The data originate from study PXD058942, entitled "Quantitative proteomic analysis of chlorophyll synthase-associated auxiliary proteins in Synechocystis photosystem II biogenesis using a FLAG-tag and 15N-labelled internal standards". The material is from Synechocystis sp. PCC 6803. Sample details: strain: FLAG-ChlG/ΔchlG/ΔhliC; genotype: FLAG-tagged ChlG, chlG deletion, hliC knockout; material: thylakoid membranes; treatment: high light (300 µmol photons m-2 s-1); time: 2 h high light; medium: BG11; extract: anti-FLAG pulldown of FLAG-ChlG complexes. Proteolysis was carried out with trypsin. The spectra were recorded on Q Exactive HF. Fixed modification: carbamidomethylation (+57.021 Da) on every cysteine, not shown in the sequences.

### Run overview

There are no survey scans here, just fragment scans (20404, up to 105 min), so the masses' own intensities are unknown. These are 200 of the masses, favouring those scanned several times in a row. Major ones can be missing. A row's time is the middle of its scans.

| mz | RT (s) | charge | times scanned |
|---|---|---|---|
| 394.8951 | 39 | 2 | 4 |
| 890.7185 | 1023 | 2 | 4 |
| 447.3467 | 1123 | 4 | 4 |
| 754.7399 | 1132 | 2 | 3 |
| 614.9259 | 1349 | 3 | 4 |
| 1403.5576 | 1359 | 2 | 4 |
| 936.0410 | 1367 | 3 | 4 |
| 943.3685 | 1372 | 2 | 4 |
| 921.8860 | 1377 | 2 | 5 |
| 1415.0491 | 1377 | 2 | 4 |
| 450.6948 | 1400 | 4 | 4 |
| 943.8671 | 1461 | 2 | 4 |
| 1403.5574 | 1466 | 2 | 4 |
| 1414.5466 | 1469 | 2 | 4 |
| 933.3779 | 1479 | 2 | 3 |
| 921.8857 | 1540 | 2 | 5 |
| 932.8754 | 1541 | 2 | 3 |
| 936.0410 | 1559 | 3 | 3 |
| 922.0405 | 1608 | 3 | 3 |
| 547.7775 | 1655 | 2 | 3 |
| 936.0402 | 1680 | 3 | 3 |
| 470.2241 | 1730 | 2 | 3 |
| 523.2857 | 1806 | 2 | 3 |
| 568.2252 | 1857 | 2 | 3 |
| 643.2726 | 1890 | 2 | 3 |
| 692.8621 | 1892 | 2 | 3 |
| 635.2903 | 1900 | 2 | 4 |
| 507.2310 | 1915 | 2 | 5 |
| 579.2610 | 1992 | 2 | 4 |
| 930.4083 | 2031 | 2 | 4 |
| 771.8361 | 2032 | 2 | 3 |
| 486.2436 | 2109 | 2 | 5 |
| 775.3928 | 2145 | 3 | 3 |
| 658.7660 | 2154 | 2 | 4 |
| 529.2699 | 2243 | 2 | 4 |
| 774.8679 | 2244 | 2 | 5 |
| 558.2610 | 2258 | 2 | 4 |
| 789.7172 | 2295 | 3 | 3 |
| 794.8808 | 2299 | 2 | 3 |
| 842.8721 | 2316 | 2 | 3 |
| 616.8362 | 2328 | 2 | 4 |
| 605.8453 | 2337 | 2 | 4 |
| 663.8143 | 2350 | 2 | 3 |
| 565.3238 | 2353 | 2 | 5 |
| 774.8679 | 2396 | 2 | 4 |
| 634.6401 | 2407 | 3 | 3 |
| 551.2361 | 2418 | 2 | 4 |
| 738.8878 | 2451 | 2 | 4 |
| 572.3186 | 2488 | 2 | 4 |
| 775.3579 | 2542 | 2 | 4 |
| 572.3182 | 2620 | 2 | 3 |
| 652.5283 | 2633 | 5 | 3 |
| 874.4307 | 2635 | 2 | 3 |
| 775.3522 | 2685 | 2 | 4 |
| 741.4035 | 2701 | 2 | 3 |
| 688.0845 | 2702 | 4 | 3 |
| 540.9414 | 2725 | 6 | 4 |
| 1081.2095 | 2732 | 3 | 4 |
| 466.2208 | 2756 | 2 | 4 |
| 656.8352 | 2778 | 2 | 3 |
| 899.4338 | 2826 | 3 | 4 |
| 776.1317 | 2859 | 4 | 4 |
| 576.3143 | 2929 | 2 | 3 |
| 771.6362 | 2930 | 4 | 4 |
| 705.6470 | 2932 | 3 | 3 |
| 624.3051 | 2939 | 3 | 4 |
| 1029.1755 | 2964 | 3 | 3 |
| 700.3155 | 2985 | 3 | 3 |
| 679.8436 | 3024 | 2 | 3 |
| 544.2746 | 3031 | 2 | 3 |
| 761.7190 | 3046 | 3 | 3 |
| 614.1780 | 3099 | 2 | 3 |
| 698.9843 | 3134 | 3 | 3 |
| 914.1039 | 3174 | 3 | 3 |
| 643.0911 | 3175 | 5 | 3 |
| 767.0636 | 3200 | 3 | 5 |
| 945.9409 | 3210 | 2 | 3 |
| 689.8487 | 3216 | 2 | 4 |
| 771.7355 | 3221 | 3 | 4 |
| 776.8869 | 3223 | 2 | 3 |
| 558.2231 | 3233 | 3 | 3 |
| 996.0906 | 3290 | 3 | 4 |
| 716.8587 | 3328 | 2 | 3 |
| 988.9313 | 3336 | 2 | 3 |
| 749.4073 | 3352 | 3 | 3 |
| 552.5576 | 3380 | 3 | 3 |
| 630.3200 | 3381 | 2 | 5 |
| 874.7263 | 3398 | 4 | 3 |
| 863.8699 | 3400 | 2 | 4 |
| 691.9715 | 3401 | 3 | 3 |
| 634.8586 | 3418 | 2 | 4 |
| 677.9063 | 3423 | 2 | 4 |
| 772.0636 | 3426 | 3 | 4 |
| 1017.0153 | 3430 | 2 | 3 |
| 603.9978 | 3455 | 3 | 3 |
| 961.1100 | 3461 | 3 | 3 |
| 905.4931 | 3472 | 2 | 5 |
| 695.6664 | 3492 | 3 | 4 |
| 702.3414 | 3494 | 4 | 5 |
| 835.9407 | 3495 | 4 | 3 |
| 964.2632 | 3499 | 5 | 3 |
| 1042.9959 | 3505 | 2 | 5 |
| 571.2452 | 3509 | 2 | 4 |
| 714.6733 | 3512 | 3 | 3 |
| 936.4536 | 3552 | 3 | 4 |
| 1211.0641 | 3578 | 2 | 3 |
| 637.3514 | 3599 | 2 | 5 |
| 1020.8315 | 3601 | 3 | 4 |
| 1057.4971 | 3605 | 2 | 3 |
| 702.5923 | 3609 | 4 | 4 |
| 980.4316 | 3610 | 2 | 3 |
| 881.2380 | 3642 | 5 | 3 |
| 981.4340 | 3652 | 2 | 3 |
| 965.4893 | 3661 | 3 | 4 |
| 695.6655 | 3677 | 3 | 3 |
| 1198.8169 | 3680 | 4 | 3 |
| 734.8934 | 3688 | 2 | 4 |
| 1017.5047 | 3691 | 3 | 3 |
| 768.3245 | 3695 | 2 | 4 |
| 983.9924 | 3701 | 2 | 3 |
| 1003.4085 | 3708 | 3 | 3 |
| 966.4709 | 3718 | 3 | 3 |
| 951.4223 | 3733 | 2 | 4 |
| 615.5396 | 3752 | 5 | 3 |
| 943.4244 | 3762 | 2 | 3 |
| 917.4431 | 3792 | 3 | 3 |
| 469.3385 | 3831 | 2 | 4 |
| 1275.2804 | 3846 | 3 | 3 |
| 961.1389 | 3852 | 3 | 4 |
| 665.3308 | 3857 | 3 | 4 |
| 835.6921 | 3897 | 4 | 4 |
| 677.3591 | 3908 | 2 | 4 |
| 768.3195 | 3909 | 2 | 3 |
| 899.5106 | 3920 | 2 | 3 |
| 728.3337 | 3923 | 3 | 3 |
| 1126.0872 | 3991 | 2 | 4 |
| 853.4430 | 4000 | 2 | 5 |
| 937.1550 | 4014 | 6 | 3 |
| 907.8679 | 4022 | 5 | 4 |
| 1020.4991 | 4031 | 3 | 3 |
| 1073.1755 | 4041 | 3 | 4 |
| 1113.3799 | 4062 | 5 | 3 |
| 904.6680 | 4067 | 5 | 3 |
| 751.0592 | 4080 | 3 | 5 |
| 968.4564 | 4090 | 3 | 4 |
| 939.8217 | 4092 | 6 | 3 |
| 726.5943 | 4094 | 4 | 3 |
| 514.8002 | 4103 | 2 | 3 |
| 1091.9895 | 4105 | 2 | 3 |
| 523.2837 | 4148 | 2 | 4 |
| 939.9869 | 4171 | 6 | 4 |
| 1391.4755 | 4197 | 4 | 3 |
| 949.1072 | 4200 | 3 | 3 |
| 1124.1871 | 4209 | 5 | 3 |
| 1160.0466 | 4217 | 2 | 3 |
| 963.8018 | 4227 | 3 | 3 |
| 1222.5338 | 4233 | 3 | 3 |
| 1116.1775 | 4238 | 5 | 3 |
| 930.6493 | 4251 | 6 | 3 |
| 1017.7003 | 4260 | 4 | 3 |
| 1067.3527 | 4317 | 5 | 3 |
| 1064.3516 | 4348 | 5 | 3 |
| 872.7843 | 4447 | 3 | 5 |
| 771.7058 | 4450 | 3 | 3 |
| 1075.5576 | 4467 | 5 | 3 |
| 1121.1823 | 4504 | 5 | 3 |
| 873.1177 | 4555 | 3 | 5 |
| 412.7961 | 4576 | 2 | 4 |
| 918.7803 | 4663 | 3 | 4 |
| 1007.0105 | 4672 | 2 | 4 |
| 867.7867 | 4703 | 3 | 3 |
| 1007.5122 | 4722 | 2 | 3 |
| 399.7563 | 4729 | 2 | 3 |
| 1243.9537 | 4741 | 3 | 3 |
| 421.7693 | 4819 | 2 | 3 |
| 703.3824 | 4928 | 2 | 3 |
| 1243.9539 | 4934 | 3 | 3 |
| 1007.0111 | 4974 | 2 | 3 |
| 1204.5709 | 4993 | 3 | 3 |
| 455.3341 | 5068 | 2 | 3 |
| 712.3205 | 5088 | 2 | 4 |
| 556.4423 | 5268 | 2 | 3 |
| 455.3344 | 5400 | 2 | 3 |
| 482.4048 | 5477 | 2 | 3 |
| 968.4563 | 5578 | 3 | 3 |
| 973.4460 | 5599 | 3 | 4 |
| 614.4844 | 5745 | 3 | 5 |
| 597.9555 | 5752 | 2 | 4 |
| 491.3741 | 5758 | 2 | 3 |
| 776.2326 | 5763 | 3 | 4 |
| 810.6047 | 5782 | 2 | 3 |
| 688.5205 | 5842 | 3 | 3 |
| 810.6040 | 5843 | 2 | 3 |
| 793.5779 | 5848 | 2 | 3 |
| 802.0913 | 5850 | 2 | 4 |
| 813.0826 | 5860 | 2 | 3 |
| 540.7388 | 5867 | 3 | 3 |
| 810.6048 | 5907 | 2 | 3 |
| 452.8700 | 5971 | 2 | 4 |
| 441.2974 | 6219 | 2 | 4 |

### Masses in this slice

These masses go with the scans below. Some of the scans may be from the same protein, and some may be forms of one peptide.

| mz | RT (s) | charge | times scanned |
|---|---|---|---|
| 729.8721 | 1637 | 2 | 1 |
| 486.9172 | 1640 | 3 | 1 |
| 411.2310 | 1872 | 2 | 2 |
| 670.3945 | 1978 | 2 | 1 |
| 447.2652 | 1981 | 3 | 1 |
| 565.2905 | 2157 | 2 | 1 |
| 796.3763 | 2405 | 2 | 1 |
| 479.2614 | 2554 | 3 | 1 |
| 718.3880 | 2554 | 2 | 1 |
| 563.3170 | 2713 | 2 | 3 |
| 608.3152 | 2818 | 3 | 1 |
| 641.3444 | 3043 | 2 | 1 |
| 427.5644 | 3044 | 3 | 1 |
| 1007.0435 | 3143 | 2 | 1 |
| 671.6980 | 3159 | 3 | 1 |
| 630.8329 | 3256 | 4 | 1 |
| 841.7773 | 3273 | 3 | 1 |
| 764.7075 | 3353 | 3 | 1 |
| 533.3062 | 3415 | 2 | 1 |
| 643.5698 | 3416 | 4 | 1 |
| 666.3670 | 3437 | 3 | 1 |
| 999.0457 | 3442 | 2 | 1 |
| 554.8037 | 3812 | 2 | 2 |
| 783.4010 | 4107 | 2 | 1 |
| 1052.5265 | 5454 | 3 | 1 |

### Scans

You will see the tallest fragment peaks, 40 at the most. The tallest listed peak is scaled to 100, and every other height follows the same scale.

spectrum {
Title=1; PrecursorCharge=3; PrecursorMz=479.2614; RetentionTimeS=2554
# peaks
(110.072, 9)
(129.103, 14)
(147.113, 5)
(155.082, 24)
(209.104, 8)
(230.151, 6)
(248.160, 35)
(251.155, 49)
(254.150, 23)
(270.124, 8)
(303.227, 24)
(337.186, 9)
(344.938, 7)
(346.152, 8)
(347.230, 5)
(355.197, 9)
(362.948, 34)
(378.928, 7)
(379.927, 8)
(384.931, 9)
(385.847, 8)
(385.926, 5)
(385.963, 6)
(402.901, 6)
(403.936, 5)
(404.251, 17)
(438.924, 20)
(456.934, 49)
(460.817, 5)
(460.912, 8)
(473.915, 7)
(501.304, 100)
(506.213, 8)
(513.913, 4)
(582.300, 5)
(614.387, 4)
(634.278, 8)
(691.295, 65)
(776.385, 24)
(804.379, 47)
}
Assigned peaks: 147.113 [y1 +K], 248.160 [y2 +T], 347.230 [y3 +V], 404.251 [y4 +G], 501.304 [y5 +P], 251.155 [y5++], 614.387 [y6 +L], 129.103 [y1-H2O], 230.151 [y2-H2O], 506.213 [b4-H2O], 634.278 [b5-H2O], 691.295 [b6-H2O], 346.152 [b6-H2O++], 804.379 [b7-H2O], 155.082 [int(PG)], 209.104 [int(AH)], 254.150 [int(PGV)], 355.197 [int(PGVT)], 110.072 [imm. H]
Candidates:
- EWAHQGLLPGVTK, 99%
Protein: Small ribosomal subunit protein uS14 (rpsN, P48944)

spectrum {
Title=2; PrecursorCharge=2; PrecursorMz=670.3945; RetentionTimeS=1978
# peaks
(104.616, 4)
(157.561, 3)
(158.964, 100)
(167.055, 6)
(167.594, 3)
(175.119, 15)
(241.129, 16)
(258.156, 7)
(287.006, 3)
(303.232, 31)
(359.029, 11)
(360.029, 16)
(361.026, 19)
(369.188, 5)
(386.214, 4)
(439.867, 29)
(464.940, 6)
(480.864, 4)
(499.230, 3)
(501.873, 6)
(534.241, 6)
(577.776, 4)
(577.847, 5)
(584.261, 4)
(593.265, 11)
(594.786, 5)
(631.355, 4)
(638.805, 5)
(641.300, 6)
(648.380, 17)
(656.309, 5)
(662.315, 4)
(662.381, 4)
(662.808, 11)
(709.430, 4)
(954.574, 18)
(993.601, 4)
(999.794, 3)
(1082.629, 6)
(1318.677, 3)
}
Assigned peaks: 175.119 [y1 +R], 631.355 [y5], 954.574 [y8 +PLI], 1082.629 [y9 +Q], 258.156 [b2 +TR], 386.214 [b3 +Q], 709.430 [b6 +PLI], 241.129 [b2-NH3], 369.188 [b3-NH3]
Candidates:
- TRQPLINTLQR, 90%
Protein: Small ribosomal subunit protein uS8 (rpsH, P73307)

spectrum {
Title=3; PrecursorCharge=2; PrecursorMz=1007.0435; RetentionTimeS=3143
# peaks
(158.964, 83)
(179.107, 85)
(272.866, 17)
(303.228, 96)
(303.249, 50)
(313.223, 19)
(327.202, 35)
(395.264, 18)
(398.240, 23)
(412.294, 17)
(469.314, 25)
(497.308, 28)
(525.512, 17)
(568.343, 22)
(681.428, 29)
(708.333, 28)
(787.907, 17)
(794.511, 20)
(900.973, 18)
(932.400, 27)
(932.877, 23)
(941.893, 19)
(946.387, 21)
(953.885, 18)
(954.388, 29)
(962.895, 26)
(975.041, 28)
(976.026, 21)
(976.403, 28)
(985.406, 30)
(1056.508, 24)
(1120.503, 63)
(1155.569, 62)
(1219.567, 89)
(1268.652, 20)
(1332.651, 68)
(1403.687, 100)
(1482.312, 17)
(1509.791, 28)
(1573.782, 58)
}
Assigned peaks: 708.333 [y6], 1120.503 [y10], 1219.567 [y11 +V], 1332.651 [y12 +I], 1403.687 [y13 +A], 1573.782 [y15 +GI], 900.973 [y18++ +GGI], 327.202 [b4], 497.308 [b6 +IG], 681.428 [b8 +IA], 794.511 [b9 +I], 1056.508 [y10-CH4SO], 1155.569 [y11-CH4SO], 1268.652 [y12-CH4SO], 1509.791 [y15-CH4SO], 469.314 [a6], 975.041 [p-CH4SO++]
Candidates:
- VLGGIGIAIVSTSHGIM(ox)TDR, 90%
Protein: Small ribosomal subunit protein uS8 (rpsH, P73307)

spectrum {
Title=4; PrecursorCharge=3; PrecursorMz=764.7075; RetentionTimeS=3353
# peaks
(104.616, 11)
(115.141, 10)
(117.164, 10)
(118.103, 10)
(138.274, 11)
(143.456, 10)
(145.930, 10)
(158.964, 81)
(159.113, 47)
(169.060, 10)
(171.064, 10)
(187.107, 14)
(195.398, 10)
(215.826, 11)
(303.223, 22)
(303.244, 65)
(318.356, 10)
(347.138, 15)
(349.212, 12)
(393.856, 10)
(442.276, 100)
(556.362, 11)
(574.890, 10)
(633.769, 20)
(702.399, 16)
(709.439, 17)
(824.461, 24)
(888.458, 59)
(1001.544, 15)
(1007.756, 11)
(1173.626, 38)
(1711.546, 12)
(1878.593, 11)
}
Assigned peaks: 442.276 [y4], 702.399 [y6 +M(ox)I], 888.458 [y8 +DA], 1001.544 [y9 +I], 1173.626 [y11 +TA], 187.107 [b2 +SV], 347.138 [b3 +C], 824.461 [y8-CH4SO], 159.113 [a2]
Candidates:
- SVCEPM(ox)QTGITAIDAM(ox)IPIGR, 90%
Protein: ATP synthase subunit alpha (atpA, P27179)

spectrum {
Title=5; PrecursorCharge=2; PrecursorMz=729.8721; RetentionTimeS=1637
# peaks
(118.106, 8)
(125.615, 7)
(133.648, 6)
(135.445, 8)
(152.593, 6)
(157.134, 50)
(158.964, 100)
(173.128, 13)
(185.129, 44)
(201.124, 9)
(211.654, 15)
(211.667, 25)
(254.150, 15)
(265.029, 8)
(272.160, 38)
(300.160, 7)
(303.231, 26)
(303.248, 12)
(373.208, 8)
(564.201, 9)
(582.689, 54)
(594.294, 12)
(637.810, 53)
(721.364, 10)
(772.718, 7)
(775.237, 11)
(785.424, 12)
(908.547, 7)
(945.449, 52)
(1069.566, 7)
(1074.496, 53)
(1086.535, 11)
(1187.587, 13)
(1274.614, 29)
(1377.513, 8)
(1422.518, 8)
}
Assigned peaks: 373.208 [y3 +PEK], 785.424 [y6 +QQR], 945.449 [y7 +C], 1074.496 [y8 +E], 1187.587 [y9 +I], 594.294 [y9++], 1274.614 [y10 +S], 637.810 [y10++], 185.129 [b2 +AL], 272.160 [b3 +S], 1086.535 [b9], 254.150 [b3-H2O], 157.134 [a2], 721.364 [p-NH3++], 173.128 [int(LS-CO)], 201.124 [int(LS)]
Candidates:
- ALSIECQQRPEK, 99%
Protein: Large ribosomal subunit protein bL25 (rplY, P73289)

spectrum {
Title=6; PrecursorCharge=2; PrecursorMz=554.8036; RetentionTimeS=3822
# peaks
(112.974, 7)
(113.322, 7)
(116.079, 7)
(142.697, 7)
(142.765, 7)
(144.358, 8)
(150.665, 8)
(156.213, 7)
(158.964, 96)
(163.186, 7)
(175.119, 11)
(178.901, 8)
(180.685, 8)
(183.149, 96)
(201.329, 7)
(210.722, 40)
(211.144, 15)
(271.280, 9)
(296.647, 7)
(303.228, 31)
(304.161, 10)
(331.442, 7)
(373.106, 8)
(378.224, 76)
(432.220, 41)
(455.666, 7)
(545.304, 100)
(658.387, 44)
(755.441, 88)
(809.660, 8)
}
Assigned peaks: 175.119 [y1 +R], 304.161 [y2 +E], 432.220 [y3 +Q], 545.304 [y4 +L], 658.387 [y5 +I], 755.441 [y6 +P], 378.224 [y6++], 183.149 [int(LP-CO)], 211.144 [int(LP)]
Candidates:
- (pyro)-QELPILQER, 99%
Protein: Cytochrome b559 subunit alpha (psbE, P09190)

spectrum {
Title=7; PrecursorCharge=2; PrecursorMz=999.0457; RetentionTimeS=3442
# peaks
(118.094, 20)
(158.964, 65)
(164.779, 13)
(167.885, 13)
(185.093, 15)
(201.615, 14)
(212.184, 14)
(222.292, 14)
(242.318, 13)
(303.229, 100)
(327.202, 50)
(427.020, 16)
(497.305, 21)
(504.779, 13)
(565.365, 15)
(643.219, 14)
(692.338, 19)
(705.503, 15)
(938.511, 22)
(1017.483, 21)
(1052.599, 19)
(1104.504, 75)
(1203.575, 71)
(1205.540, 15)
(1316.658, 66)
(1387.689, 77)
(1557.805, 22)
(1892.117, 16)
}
Against scan 3, this peptide measures about 16.00 Da lighter. Shared peaks include scan 3's b4 and b6. Shifted by that mass: that scan's y6 to 692.338, y10 to 1104.504, y11 to 1203.575, y12 to 1316.658, y13 to 1387.689.
Assigned peaks: 692.338 [y6], 1017.483 [y9 +TSH], 1104.504 [y10 +S], 1203.575 [y11 +V], 1316.658 [y12 +I], 1387.689 [y13 +A], 1557.805 [y15 +GI], 327.202 [b4], 497.305 [b6 +IG]
Candidates:
- VLGGIGIAIVSTSHGIMTDR, 90%
Protein: Small ribosomal subunit protein uS8 (rpsH, P73307)

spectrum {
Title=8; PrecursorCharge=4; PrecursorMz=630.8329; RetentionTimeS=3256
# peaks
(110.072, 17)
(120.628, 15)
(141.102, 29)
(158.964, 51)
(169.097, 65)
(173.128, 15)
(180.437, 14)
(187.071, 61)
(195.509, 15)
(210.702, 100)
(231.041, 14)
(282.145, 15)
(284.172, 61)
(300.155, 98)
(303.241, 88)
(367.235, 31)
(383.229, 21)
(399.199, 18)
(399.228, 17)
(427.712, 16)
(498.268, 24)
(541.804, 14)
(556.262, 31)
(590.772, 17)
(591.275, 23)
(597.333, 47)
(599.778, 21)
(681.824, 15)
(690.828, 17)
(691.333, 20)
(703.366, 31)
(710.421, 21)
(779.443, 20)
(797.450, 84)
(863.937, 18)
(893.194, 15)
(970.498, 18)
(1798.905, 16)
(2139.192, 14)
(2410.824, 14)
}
Assigned peaks: 284.172 [y2 +HK], 399.199 [y3 +D], 498.268 [y4 +V], 597.333 [y5 +V], 710.421 [y6 +L], 797.450 [y7 +S], 399.228 [y7++], 970.498 [y18++], 703.366 [y20+++ +PA], 187.071 [b2 +EG], 300.155 [b3 +L], 779.443 [y7-H2O], 282.145 [b3-H2O], 141.102 [int(PA-CO)], 169.097 [int(PA)], 383.229 [int(IPAT)], 110.072 [imm. H]
Candidates:
- EGLIPATLYGHNGAESISLVVDHK, 90%
Protein: Large ribosomal subunit protein bL25 (rplY, P73289)

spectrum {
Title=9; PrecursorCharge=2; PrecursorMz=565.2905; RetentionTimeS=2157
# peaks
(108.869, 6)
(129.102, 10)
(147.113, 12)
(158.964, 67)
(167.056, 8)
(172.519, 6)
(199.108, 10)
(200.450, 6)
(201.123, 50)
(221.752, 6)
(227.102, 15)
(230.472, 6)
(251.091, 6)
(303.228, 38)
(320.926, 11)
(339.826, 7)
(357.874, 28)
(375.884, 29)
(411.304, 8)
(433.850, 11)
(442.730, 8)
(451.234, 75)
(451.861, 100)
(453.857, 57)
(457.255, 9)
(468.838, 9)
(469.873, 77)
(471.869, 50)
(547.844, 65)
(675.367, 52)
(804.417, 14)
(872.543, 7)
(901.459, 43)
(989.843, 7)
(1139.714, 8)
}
Assigned peaks: 147.113 [y1 +K], 675.367 [y6], 804.417 [y7 +E], 901.459 [y8 +P], 451.234 [y8++], 129.102 [y1-H2O], 201.123 [a2]
Candidates:
- DLPETGEQLK, 90%
Protein: Slr0962 protein (slr0962, P72852)

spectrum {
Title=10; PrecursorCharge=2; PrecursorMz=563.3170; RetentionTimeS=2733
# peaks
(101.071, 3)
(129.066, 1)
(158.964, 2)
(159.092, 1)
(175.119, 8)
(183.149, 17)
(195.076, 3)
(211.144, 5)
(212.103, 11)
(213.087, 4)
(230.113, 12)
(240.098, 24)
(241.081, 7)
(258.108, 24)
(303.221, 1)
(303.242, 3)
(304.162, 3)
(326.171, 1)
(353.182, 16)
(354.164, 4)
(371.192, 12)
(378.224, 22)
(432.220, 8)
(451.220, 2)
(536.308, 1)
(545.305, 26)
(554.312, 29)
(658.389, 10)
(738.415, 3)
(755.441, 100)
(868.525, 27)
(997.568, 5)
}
Against scan 6, this peptide measures about 17.03 Da heavier. Shared peaks include that scan's y1, y2, y3, y4, y5, y6 and y6++.
Assigned peaks: 175.119 [y1 +R], 304.162 [y2 +E], 432.220 [y3 +Q], 545.305 [y4 +L], 658.389 [y5 +I], 755.441 [y6 +P], 378.224 [y6++], 868.525 [y7 +L], 997.568 [y8 +E], 258.108 [b2 +QE], 371.192 [b3 +L], 738.415 [y6-NH3], 240.098 [b2-H2O], 241.081 [b2-NH3], 353.182 [b3-H2O], 354.164 [b3-NH3], 451.220 [b4-NH3], 101.071 [a1], 230.113 [a2], 554.312 [p-H2O++], 183.149 [int(LP-CO)], 211.144 [int(LP)]
Candidates:
- QELPILQER, 99%
Protein: Cytochrome b559 subunit alpha (psbE, P09190)

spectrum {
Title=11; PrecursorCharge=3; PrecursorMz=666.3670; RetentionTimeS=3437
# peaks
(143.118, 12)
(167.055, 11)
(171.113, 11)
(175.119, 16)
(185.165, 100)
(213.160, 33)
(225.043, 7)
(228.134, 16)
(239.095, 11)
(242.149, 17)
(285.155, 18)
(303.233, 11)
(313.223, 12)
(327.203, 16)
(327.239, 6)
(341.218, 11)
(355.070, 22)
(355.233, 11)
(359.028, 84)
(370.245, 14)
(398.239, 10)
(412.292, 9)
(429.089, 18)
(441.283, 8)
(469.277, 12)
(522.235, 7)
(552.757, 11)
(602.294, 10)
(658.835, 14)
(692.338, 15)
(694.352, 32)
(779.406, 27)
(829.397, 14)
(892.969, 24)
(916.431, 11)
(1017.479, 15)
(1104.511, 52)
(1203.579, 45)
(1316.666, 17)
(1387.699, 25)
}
The same neutral mass as scan 7, at another charge and at about the same time. Shared peaks include that scan's b4, y6, y9, y10, y11, y12 and y13.
Assigned peaks: 175.119 [y1 +R], 522.235 [y4 +MTD], 692.338 [y6 +GI], 829.397 [y7 +H], 916.431 [y8 +S], 1017.479 [y9 +T], 1104.511 [y10 +S], 552.757 [y10++], 1203.579 [y11 +V], 602.294 [y11++], 1316.666 [y12 +I], 658.835 [y12++], 1387.699 [y13 +A], 694.352 [y13++], 779.406 [y15++ +GI], 892.969 [y18++ +GGI], 213.160 [b2 +VL], 327.203 [b4 +GG], 185.165 [a2], 143.118 [int(LG-CO)], 171.113 [int(LG)], 228.134 [int(LGG)], 242.149 [int(GIA)], 285.155 [int(GGIG)], 341.218 [int(LGGI)], 355.233 [int(IGIA)]
Candidates:
- VLGGIGIAIVSTSHGIMTDR, 99%
Protein: Small ribosomal subunit protein uS8 (rpsH, P73307)

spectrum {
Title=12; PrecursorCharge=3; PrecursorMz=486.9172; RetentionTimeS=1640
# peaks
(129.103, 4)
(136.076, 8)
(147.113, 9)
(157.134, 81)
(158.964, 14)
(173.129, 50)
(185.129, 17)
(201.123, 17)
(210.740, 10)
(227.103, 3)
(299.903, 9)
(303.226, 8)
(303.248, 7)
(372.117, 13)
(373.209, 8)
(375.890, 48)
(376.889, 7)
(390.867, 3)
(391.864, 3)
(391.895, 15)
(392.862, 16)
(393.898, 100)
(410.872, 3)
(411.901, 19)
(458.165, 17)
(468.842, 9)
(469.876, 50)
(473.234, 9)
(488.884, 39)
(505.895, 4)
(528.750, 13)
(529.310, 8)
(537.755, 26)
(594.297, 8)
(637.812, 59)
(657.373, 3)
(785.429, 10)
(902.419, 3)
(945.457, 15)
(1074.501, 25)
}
Same neutral mass as scan 5, in a different charge state and at about the same time. The peaks in common include that scan's b2, y3, y6, y7, y8, y9++ and y10++.
Assigned peaks: 147.113 [y1 +K], 373.209 [y3 +PE], 529.310 [y4 +R], 657.373 [y5 +Q], 785.429 [y6 +Q], 945.457 [y7 +C], 473.234 [y7++], 1074.501 [y8 +E], 537.755 [y8++], 594.297 [y9++ +I], 637.812 [y10++ +S], 185.129 [b2 +AL], 129.103 [y1-H2O], 528.750 [y8-H2O++], 157.134 [a2]
Candidates:
- ALSIECQQRPEK, 99%
Protein: Large ribosomal subunit protein bL25 (rplY, P73289)

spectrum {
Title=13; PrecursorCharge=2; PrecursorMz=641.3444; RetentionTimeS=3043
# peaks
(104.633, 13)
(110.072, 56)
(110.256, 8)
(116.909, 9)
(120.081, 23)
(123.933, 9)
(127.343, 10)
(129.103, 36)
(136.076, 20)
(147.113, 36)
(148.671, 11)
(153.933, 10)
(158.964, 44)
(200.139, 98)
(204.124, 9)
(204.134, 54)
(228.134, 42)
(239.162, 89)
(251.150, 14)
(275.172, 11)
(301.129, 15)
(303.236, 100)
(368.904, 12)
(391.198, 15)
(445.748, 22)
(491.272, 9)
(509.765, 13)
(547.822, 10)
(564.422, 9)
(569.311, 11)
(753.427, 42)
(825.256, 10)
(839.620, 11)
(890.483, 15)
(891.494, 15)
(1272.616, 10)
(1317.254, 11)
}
Assigned peaks: 147.113 [y1 +K], 204.134 [y2 +G], 275.172 [y3 +A], 569.311 [y5 +FF], 753.427 [y7 +LA], 890.483 [y8 +H], 445.748 [y8++], 228.134 [b2 +NL], 391.198 [b3 +Y], 129.103 [y1-H2O], 200.139 [a2], 251.150 [int(HL)], 301.129 [int(YH)], 110.072 [imm. H], 120.081 [imm. F], 136.076 [imm. Y], 891.494 [y8 M+1]
Candidates:
- NLYHLAFFAGK as its M+1 isotope, 99%
Protein: Large ribosomal subunit protein bL25 (rplY, P73289)

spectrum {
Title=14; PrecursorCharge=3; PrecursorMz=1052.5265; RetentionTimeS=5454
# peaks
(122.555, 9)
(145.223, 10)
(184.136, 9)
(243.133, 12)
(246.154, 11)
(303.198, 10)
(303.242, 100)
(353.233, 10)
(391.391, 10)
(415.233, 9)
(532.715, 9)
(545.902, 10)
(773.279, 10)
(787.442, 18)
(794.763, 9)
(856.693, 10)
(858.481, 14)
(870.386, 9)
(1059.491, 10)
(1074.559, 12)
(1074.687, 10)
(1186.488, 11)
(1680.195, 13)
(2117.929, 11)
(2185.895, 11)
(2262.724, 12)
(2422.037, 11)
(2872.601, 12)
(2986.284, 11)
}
Assigned peaks: 246.154 [y2 +AR], 787.442 [y7], 858.481 [y8 +A], 243.133 [b2 +LE]
Candidates:
- LELAQFAELEAFSQFASDLDAATQAQLAR as its M+1 isotope, 60%
Protein: ATP synthase subunit alpha (atpA, P27179), if the peptide is right

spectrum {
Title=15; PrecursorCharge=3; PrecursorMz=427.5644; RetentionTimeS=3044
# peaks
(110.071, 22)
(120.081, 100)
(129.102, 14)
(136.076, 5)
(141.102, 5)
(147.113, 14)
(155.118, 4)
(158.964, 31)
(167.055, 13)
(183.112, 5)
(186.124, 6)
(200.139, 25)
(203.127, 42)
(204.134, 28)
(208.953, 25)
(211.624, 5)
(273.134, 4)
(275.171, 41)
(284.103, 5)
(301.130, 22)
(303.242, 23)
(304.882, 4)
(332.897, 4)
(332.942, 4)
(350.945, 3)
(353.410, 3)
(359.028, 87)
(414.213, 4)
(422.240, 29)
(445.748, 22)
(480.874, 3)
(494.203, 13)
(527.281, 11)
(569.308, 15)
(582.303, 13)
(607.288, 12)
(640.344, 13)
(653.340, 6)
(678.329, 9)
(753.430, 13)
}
Assigned peaks: 147.113 [y1 +K], 204.134 [y2 +G], 275.171 [y3 +A], 422.240 [y4 +F], 211.624 [y4++], 569.308 [y5 +F], 640.344 [y6 +A], 753.430 [y7 +L], 445.748 [y8++ +H], 527.281 [y9++ +Y], 129.102 [y1-H2O], 186.124 [y2-H2O], 200.139 [a2], 273.134 [int(YH-CO)], 301.130 [int(YH)], 414.213 [int(LYH)], 110.071 [imm. H], 120.081 [imm. F], 136.076 [imm. Y]
Candidates:
- NLYHLAFFAGK, 99%
Protein: Large ribosomal subunit protein bL25 (rplY, P73289)

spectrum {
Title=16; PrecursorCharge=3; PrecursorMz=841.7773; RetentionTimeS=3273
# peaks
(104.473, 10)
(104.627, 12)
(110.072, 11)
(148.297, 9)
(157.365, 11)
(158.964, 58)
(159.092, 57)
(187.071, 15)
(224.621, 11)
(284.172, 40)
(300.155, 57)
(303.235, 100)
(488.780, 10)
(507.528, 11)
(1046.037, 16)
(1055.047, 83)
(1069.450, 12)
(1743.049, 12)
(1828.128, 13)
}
Assigned peaks: 284.172 [y2 +HK], 187.071 [b2 +EG], 300.155 [b3 +L], 1046.037 [y20-NH3++], 110.072 [imm. H]
Candidates:
- EGLIPATLYGHNGAESISLVVDHK as its M+3 isotope, 50%
- EGLIPATLYGHN(deam)GAESISLVVDHK as its M+2 isotope, 10%
Protein: Large ribosomal subunit protein bL25 (rplY, P73289), if the peptide is right

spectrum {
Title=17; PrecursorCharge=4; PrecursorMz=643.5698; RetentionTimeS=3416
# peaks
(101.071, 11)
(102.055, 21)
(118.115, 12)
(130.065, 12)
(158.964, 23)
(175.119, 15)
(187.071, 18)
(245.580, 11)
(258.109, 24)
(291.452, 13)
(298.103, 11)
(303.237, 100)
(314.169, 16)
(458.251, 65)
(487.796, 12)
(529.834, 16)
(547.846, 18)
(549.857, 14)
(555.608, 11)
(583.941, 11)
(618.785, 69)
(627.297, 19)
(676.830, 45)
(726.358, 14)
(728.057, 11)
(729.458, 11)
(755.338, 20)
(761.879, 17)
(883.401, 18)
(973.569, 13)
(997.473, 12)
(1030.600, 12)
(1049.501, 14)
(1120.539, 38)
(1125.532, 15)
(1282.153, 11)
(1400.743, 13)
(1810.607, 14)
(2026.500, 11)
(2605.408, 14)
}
Assigned peaks: 175.119 [y1 +R], 458.251 [y3 +PW], 755.338 [y5 +CH], 883.401 [y6 +Q], 1125.532 [y8 +EI], 627.297 [y9++ +Q], 676.830 [y10++ +V], 726.358 [y11++ +V], 761.879 [y12++ +A], 1049.501 [b9], 1120.539 [b10 +A], 618.785 [y9-NH3++], 187.071 [int(EG)], 258.109 [int(QE)], 101.071 [imm. Q], 102.055 [imm. E]
Candidates:
- IPHLSWEGEAVVQEIQCHPWR, 90%
Protein: Large ribosomal subunit protein bL25 (rplY, P73289)

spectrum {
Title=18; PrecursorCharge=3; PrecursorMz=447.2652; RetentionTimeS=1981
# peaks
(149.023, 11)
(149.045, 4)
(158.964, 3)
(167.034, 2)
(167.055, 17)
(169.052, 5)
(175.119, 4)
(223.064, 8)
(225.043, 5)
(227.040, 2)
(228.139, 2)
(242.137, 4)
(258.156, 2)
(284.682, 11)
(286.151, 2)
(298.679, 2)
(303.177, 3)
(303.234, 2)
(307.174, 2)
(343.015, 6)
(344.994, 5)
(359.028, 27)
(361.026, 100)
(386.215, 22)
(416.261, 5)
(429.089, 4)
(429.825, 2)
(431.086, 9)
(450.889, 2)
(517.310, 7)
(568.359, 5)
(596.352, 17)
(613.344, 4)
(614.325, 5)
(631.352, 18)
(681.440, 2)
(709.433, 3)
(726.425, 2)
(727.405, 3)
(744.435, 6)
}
The same neutral mass as scan 2, in a different charge state and at about the same time. The peaks in common include scan 2's b2, b3, b6, y1 and y5.
Assigned peaks: 175.119 [y1 +R], 303.177 [y2 +Q], 416.261 [y3 +L], 517.310 [y4 +T], 631.352 [y5 +N], 744.435 [y6 +I], 258.156 [b2 +TR], 386.215 [b3 +Q], 242.137 [b4++ +P], 596.352 [b5 +L], 298.679 [b5++], 709.433 [b6 +I], 286.151 [y2-NH3], 613.344 [y5-H2O], 614.325 [y5-NH3], 307.174 [y5-H2O++], 726.425 [y6-H2O], 727.405 [y6-NH3], 568.359 [a5], 681.440 [a6]
Candidates:
- TRQPLINTLQR, 99%
Protein: Small ribosomal subunit protein uS8 (rpsH, P73307)

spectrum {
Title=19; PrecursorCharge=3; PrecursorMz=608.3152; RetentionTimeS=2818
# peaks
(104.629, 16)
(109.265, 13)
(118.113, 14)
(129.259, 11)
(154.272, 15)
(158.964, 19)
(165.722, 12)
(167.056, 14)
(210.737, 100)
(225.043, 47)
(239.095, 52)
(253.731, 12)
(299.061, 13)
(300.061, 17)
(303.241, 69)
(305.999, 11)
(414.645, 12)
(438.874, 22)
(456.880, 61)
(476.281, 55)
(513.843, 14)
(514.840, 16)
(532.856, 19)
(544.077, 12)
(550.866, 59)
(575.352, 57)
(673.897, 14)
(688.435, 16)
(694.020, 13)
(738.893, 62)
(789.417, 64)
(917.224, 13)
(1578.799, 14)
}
Assigned peaks: 476.281 [y4], 575.352 [y5 +V], 688.435 [y6 +I], 738.893 [y13++], 789.417 [y14++ +T]
Candidates:
- SGTTGERPFSDIVTSIR, 90%
Protein: Cytochrome b559 subunit alpha (psbE, P09190)

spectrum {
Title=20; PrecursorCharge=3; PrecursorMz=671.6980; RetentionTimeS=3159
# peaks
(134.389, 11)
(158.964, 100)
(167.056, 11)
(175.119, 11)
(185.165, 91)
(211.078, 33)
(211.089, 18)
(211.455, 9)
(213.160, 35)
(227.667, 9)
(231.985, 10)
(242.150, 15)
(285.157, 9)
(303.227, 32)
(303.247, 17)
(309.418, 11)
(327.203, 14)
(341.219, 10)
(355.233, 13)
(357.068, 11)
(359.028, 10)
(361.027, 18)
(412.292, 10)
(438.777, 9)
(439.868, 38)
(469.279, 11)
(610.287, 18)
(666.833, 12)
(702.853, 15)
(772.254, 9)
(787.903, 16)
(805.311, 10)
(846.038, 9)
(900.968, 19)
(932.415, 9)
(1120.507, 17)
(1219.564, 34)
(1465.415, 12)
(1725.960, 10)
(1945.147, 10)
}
Same neutral mass as scan 3, at another charge and at about the same time. Recurring here: scan 3's b4, y10, y11 and y18++.
Assigned peaks: 175.119 [y1 +R], 932.415 [y8], 1120.507 [y10 +ST], 1219.564 [y11 +V], 610.287 [y11++], 666.833 [y12++ +I], 900.968 [y18++], 213.160 [b2 +VL], 327.203 [b4 +GG], 185.165 [a2], 242.150 [int(GIA)], 285.157 [int(GGIG)], 341.219 [int(LGGI)], 355.233 [int(IGIA)]
Candidates:
- VLGGIGIAIVSTSHGIM(ox)TDR, 90%
Protein: Small ribosomal subunit protein uS8 (rpsH, P73307)

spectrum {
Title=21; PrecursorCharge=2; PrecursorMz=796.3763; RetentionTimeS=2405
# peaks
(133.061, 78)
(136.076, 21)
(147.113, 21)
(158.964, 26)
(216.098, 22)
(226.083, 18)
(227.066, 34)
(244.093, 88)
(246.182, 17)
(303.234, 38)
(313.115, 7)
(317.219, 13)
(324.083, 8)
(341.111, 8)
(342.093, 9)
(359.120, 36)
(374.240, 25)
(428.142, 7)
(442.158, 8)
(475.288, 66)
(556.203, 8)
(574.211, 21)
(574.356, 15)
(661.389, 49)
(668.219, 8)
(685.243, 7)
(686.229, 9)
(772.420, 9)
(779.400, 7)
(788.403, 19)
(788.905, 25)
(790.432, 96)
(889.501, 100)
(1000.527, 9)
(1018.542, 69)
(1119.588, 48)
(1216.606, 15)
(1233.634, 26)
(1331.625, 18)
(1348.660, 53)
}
Assigned peaks: 147.113 [y1 +K], 246.182 [y2 +V], 317.219 [y3 +A], 374.240 [y4 +G], 475.288 [y5 +T], 574.356 [y6 +V], 661.389 [y7 +S], 790.432 [y8 +E], 889.501 [y9 +V], 1018.542 [y10 +E], 1119.588 [y11 +T], 1233.634 [y12 +N], 1348.660 [y13 +D], 244.093 [b2 +DQ], 359.120 [b3 +D], 574.211 [b5 +NT], 772.420 [y8-H2O], 1000.527 [y10-H2O], 1216.606 [y12-NH3], 1331.625 [y13-NH3], 226.083 [b2-H2O], 227.066 [b2-NH3], 341.111 [b3-H2O], 342.093 [b3-NH3], 556.203 [b5-H2O], 685.243 [b6-H2O], 686.229 [b6-NH3], 216.098 [a2]
Candidates:
- DQDNTEVESVTGAVK, 99%
Protein: Slr0962 protein (slr0962, P72852)

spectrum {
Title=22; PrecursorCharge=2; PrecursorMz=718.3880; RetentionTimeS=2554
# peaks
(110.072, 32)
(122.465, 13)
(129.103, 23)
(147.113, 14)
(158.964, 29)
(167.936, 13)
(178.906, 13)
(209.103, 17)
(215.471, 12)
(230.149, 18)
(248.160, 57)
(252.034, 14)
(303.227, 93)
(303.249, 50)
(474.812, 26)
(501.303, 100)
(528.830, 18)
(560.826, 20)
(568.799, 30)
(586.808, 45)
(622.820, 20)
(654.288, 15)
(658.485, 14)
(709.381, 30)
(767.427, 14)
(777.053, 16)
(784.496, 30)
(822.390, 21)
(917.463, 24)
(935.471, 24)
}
The same neutral mass as scan 1, at another charge and at about the same time. The peaks in common include scan 1's y1, y2 and y5.
Assigned peaks: 147.113 [y1 +K], 248.160 [y2 +T], 501.303 [y5 +PGV], 784.496 [y8 +GLL], 560.826 [y11++ +AHQ], 822.390 [b7], 935.471 [b8 +L], 129.103 [y1-H2O], 230.149 [y2-H2O], 917.463 [b8-H2O], 709.381 [p-H2O++], 209.103 [int(AH)], 110.072 [imm. H]
Candidates:
- EWAHQGLLPGVTK, 99%
Protein: Small ribosomal subunit protein uS14 (rpsN, P48944)

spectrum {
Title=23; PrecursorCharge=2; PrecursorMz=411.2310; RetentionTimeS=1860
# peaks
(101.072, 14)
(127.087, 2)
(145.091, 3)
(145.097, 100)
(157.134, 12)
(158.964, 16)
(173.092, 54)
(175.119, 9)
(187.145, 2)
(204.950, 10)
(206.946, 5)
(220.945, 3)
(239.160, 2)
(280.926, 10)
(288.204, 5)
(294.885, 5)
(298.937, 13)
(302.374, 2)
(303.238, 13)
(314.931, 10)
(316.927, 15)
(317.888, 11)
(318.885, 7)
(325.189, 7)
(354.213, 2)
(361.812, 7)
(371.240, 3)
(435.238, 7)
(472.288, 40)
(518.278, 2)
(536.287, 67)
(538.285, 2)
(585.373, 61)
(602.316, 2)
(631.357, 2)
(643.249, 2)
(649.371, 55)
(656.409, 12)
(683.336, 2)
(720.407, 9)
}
Assigned peaks: 175.119 [y1 +R], 288.204 [y2 +L], 435.238 [y3 +M(ox)], 536.287 [y4 +T], 649.371 [y5 +I], 325.189 [y5++], 720.407 [y6 +A], 173.092 [b2 +TA], 371.240 [y3-CH4SO], 472.288 [y4-CH4SO], 518.278 [y4-H2O], 585.373 [y5-CH4SO], 631.357 [y5-H2O], 656.409 [y6-CH4SO], 145.097 [a2]
Candidates:
- TAITM(ox)LR, 99%
Protein: Large ribosomal subunit protein bL25 (rplY, P73289)

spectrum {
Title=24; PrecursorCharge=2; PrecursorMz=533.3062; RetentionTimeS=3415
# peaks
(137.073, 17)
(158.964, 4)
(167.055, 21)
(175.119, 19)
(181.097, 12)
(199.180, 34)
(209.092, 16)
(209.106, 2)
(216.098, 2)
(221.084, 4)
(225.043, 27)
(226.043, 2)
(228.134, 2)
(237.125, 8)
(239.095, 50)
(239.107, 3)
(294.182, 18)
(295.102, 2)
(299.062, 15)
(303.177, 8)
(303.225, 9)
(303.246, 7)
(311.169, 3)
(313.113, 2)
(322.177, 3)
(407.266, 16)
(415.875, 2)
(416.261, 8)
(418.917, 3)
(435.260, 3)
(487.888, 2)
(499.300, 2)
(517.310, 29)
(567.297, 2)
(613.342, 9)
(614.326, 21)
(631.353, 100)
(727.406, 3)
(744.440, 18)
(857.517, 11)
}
Against scan 18, the neutral mass is about 274.18 Da lighter. Shared peaks include scan 18's y1, y2, y3, y4, y5 and y6. Shifted by that mass: scan 18's b5 to 322.177 (b3 here), b6 to 435.260 (b4 here).
Assigned peaks: 175.119 [y1 +R], 303.177 [y2 +Q], 416.261 [y3 +L], 517.310 [y4 +T], 631.353 [y5 +N], 744.440 [y6 +I], 857.517 [y7 +L], 209.092 [b2 +(pyro)-QP], 322.177 [b3 +L], 435.260 [b4 +I], 499.300 [y4-H2O], 613.342 [y5-H2O], 614.326 [y5-NH3], 727.406 [y6-NH3], 181.097 [a2], 294.182 [a3], 407.266 [a4], 216.098 [int(NT)], 228.134 [int(IN)]
Candidates:
- (pyro)-QPLINTLQR, 99%
Protein: Small ribosomal subunit protein uS8 (rpsH, P73307)

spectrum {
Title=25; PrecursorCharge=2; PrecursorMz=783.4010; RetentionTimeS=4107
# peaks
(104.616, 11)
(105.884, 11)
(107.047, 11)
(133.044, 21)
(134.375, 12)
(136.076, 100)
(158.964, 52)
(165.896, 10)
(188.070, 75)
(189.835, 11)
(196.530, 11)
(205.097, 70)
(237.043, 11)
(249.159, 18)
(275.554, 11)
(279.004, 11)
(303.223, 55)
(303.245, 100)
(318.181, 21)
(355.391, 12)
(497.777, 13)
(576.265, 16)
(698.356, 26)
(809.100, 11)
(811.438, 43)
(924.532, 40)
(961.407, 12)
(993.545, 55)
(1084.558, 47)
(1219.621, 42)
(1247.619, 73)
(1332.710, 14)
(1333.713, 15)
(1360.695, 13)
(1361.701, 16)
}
Assigned peaks: 205.097 [y1 +W], 318.181 [y2 +I], 698.356 [b7], 811.438 [b8 +I], 924.532 [b9 +L], 1084.558 [b10 +C], 1247.619 [b11 +Y], 1360.695 [b12 +I], 1219.621 [a11], 1332.710 [a12], 133.044 [imm. C(cam)], 136.076 [imm. Y], 1333.713 [a12 M+1], 1361.701 [b12 M+1]
Candidates:
- RQGIGGEILCYIW as its M+1 isotope, 99%
Protein: Small ribosomal subunit protein uS8 (rpsH, P73307)

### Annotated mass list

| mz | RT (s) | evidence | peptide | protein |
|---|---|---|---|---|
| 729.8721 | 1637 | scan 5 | ALSIECQQRPEK | rplY |
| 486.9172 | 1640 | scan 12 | ALSIECQQRPEK | rplY |
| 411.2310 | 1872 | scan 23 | TAITM(ox)LR | rplY |
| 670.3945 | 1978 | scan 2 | TRQPLINTLQR | rpsH |
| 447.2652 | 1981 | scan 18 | TRQPLINTLQR | rpsH |
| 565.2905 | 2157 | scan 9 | DLPETGEQLK | Slr0962 protein (P72852) |
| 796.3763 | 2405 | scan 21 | DQDNTEVESVTGAVK | Slr0962 protein (P72852) |
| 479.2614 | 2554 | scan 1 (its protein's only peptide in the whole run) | EWAHQGLLPGVTK | rpsN (rests on one peptide) |
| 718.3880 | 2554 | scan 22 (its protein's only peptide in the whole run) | EWAHQGLLPGVTK | rpsN (rests on one peptide) |
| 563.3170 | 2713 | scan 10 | QELPILQER | psbE |
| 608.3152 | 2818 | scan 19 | SGTTGERPFSDIVTSIR | psbE |
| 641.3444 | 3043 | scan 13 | NLYHLAFFAGK as its M+1 isotope | rplY |
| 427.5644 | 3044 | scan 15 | NLYHLAFFAGK | rplY |
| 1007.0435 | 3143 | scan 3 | VLGGIGIAIVSTSHGIM(ox)TDR | rpsH |
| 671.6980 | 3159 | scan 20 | VLGGIGIAIVSTSHGIM(ox)TDR | rpsH |
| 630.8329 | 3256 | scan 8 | EGLIPATLYGHNGAESISLVVDHK | rplY |
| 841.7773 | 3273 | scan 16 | EGLIPATLYGHNGAESISLVVDHK as its M+3 isotope (only a guess) | rplY, if the peptide is right |
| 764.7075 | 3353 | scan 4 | SVCEPM(ox)QTGITAIDAM(ox)IPIGR | atpA |
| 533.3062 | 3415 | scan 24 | (pyro)-QPLINTLQR | rpsH |
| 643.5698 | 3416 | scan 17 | IPHLSWEGEAVVQEIQCHPWR | rplY |
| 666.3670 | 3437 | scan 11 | VLGGIGIAIVSTSHGIMTDR | rpsH |
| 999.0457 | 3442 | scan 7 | VLGGIGIAIVSTSHGIMTDR | rpsH |
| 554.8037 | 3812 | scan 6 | (pyro)-QELPILQER | psbE |
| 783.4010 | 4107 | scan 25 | RQGIGGEILCYIW as its M+1 isotope | rpsH |
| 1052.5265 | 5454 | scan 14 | LELAQFAELEAFSQFASDLDAATQAQLAR as its M+1 isotope (uncertain) | atpA, if the peptide is right |

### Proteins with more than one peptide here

- Scans 2, 3, 7, 11, 18, 20, 24 and 25: 4 peptides of Small ribosomal subunit protein uS8 (rpsH, P73307). These scans cover residues 70-80, 98-117 and 121-133 of its 133 residues.
- Scans 5, 8, 12, 13, 15, 17 and 23: 5 peptides of Large ribosomal subunit protein bL25 (rplY, P73289). These scans cover residues 2-13, 22-52, 65-85 and 87-97 of its 98 residues. Scan 16 may belong here too.
- Scans 6, 10 and 19: 2 peptides of Cytochrome b559 subunit alpha (psbE, P09190). These scans cover residues 2-18 and 61-69 of its 81 residues.
- Scans 9 and 21: 2 peptides of Slr0962 protein (slr0962, P72852). These scans cover residues 124-138 and 140-149 of its 477 residues.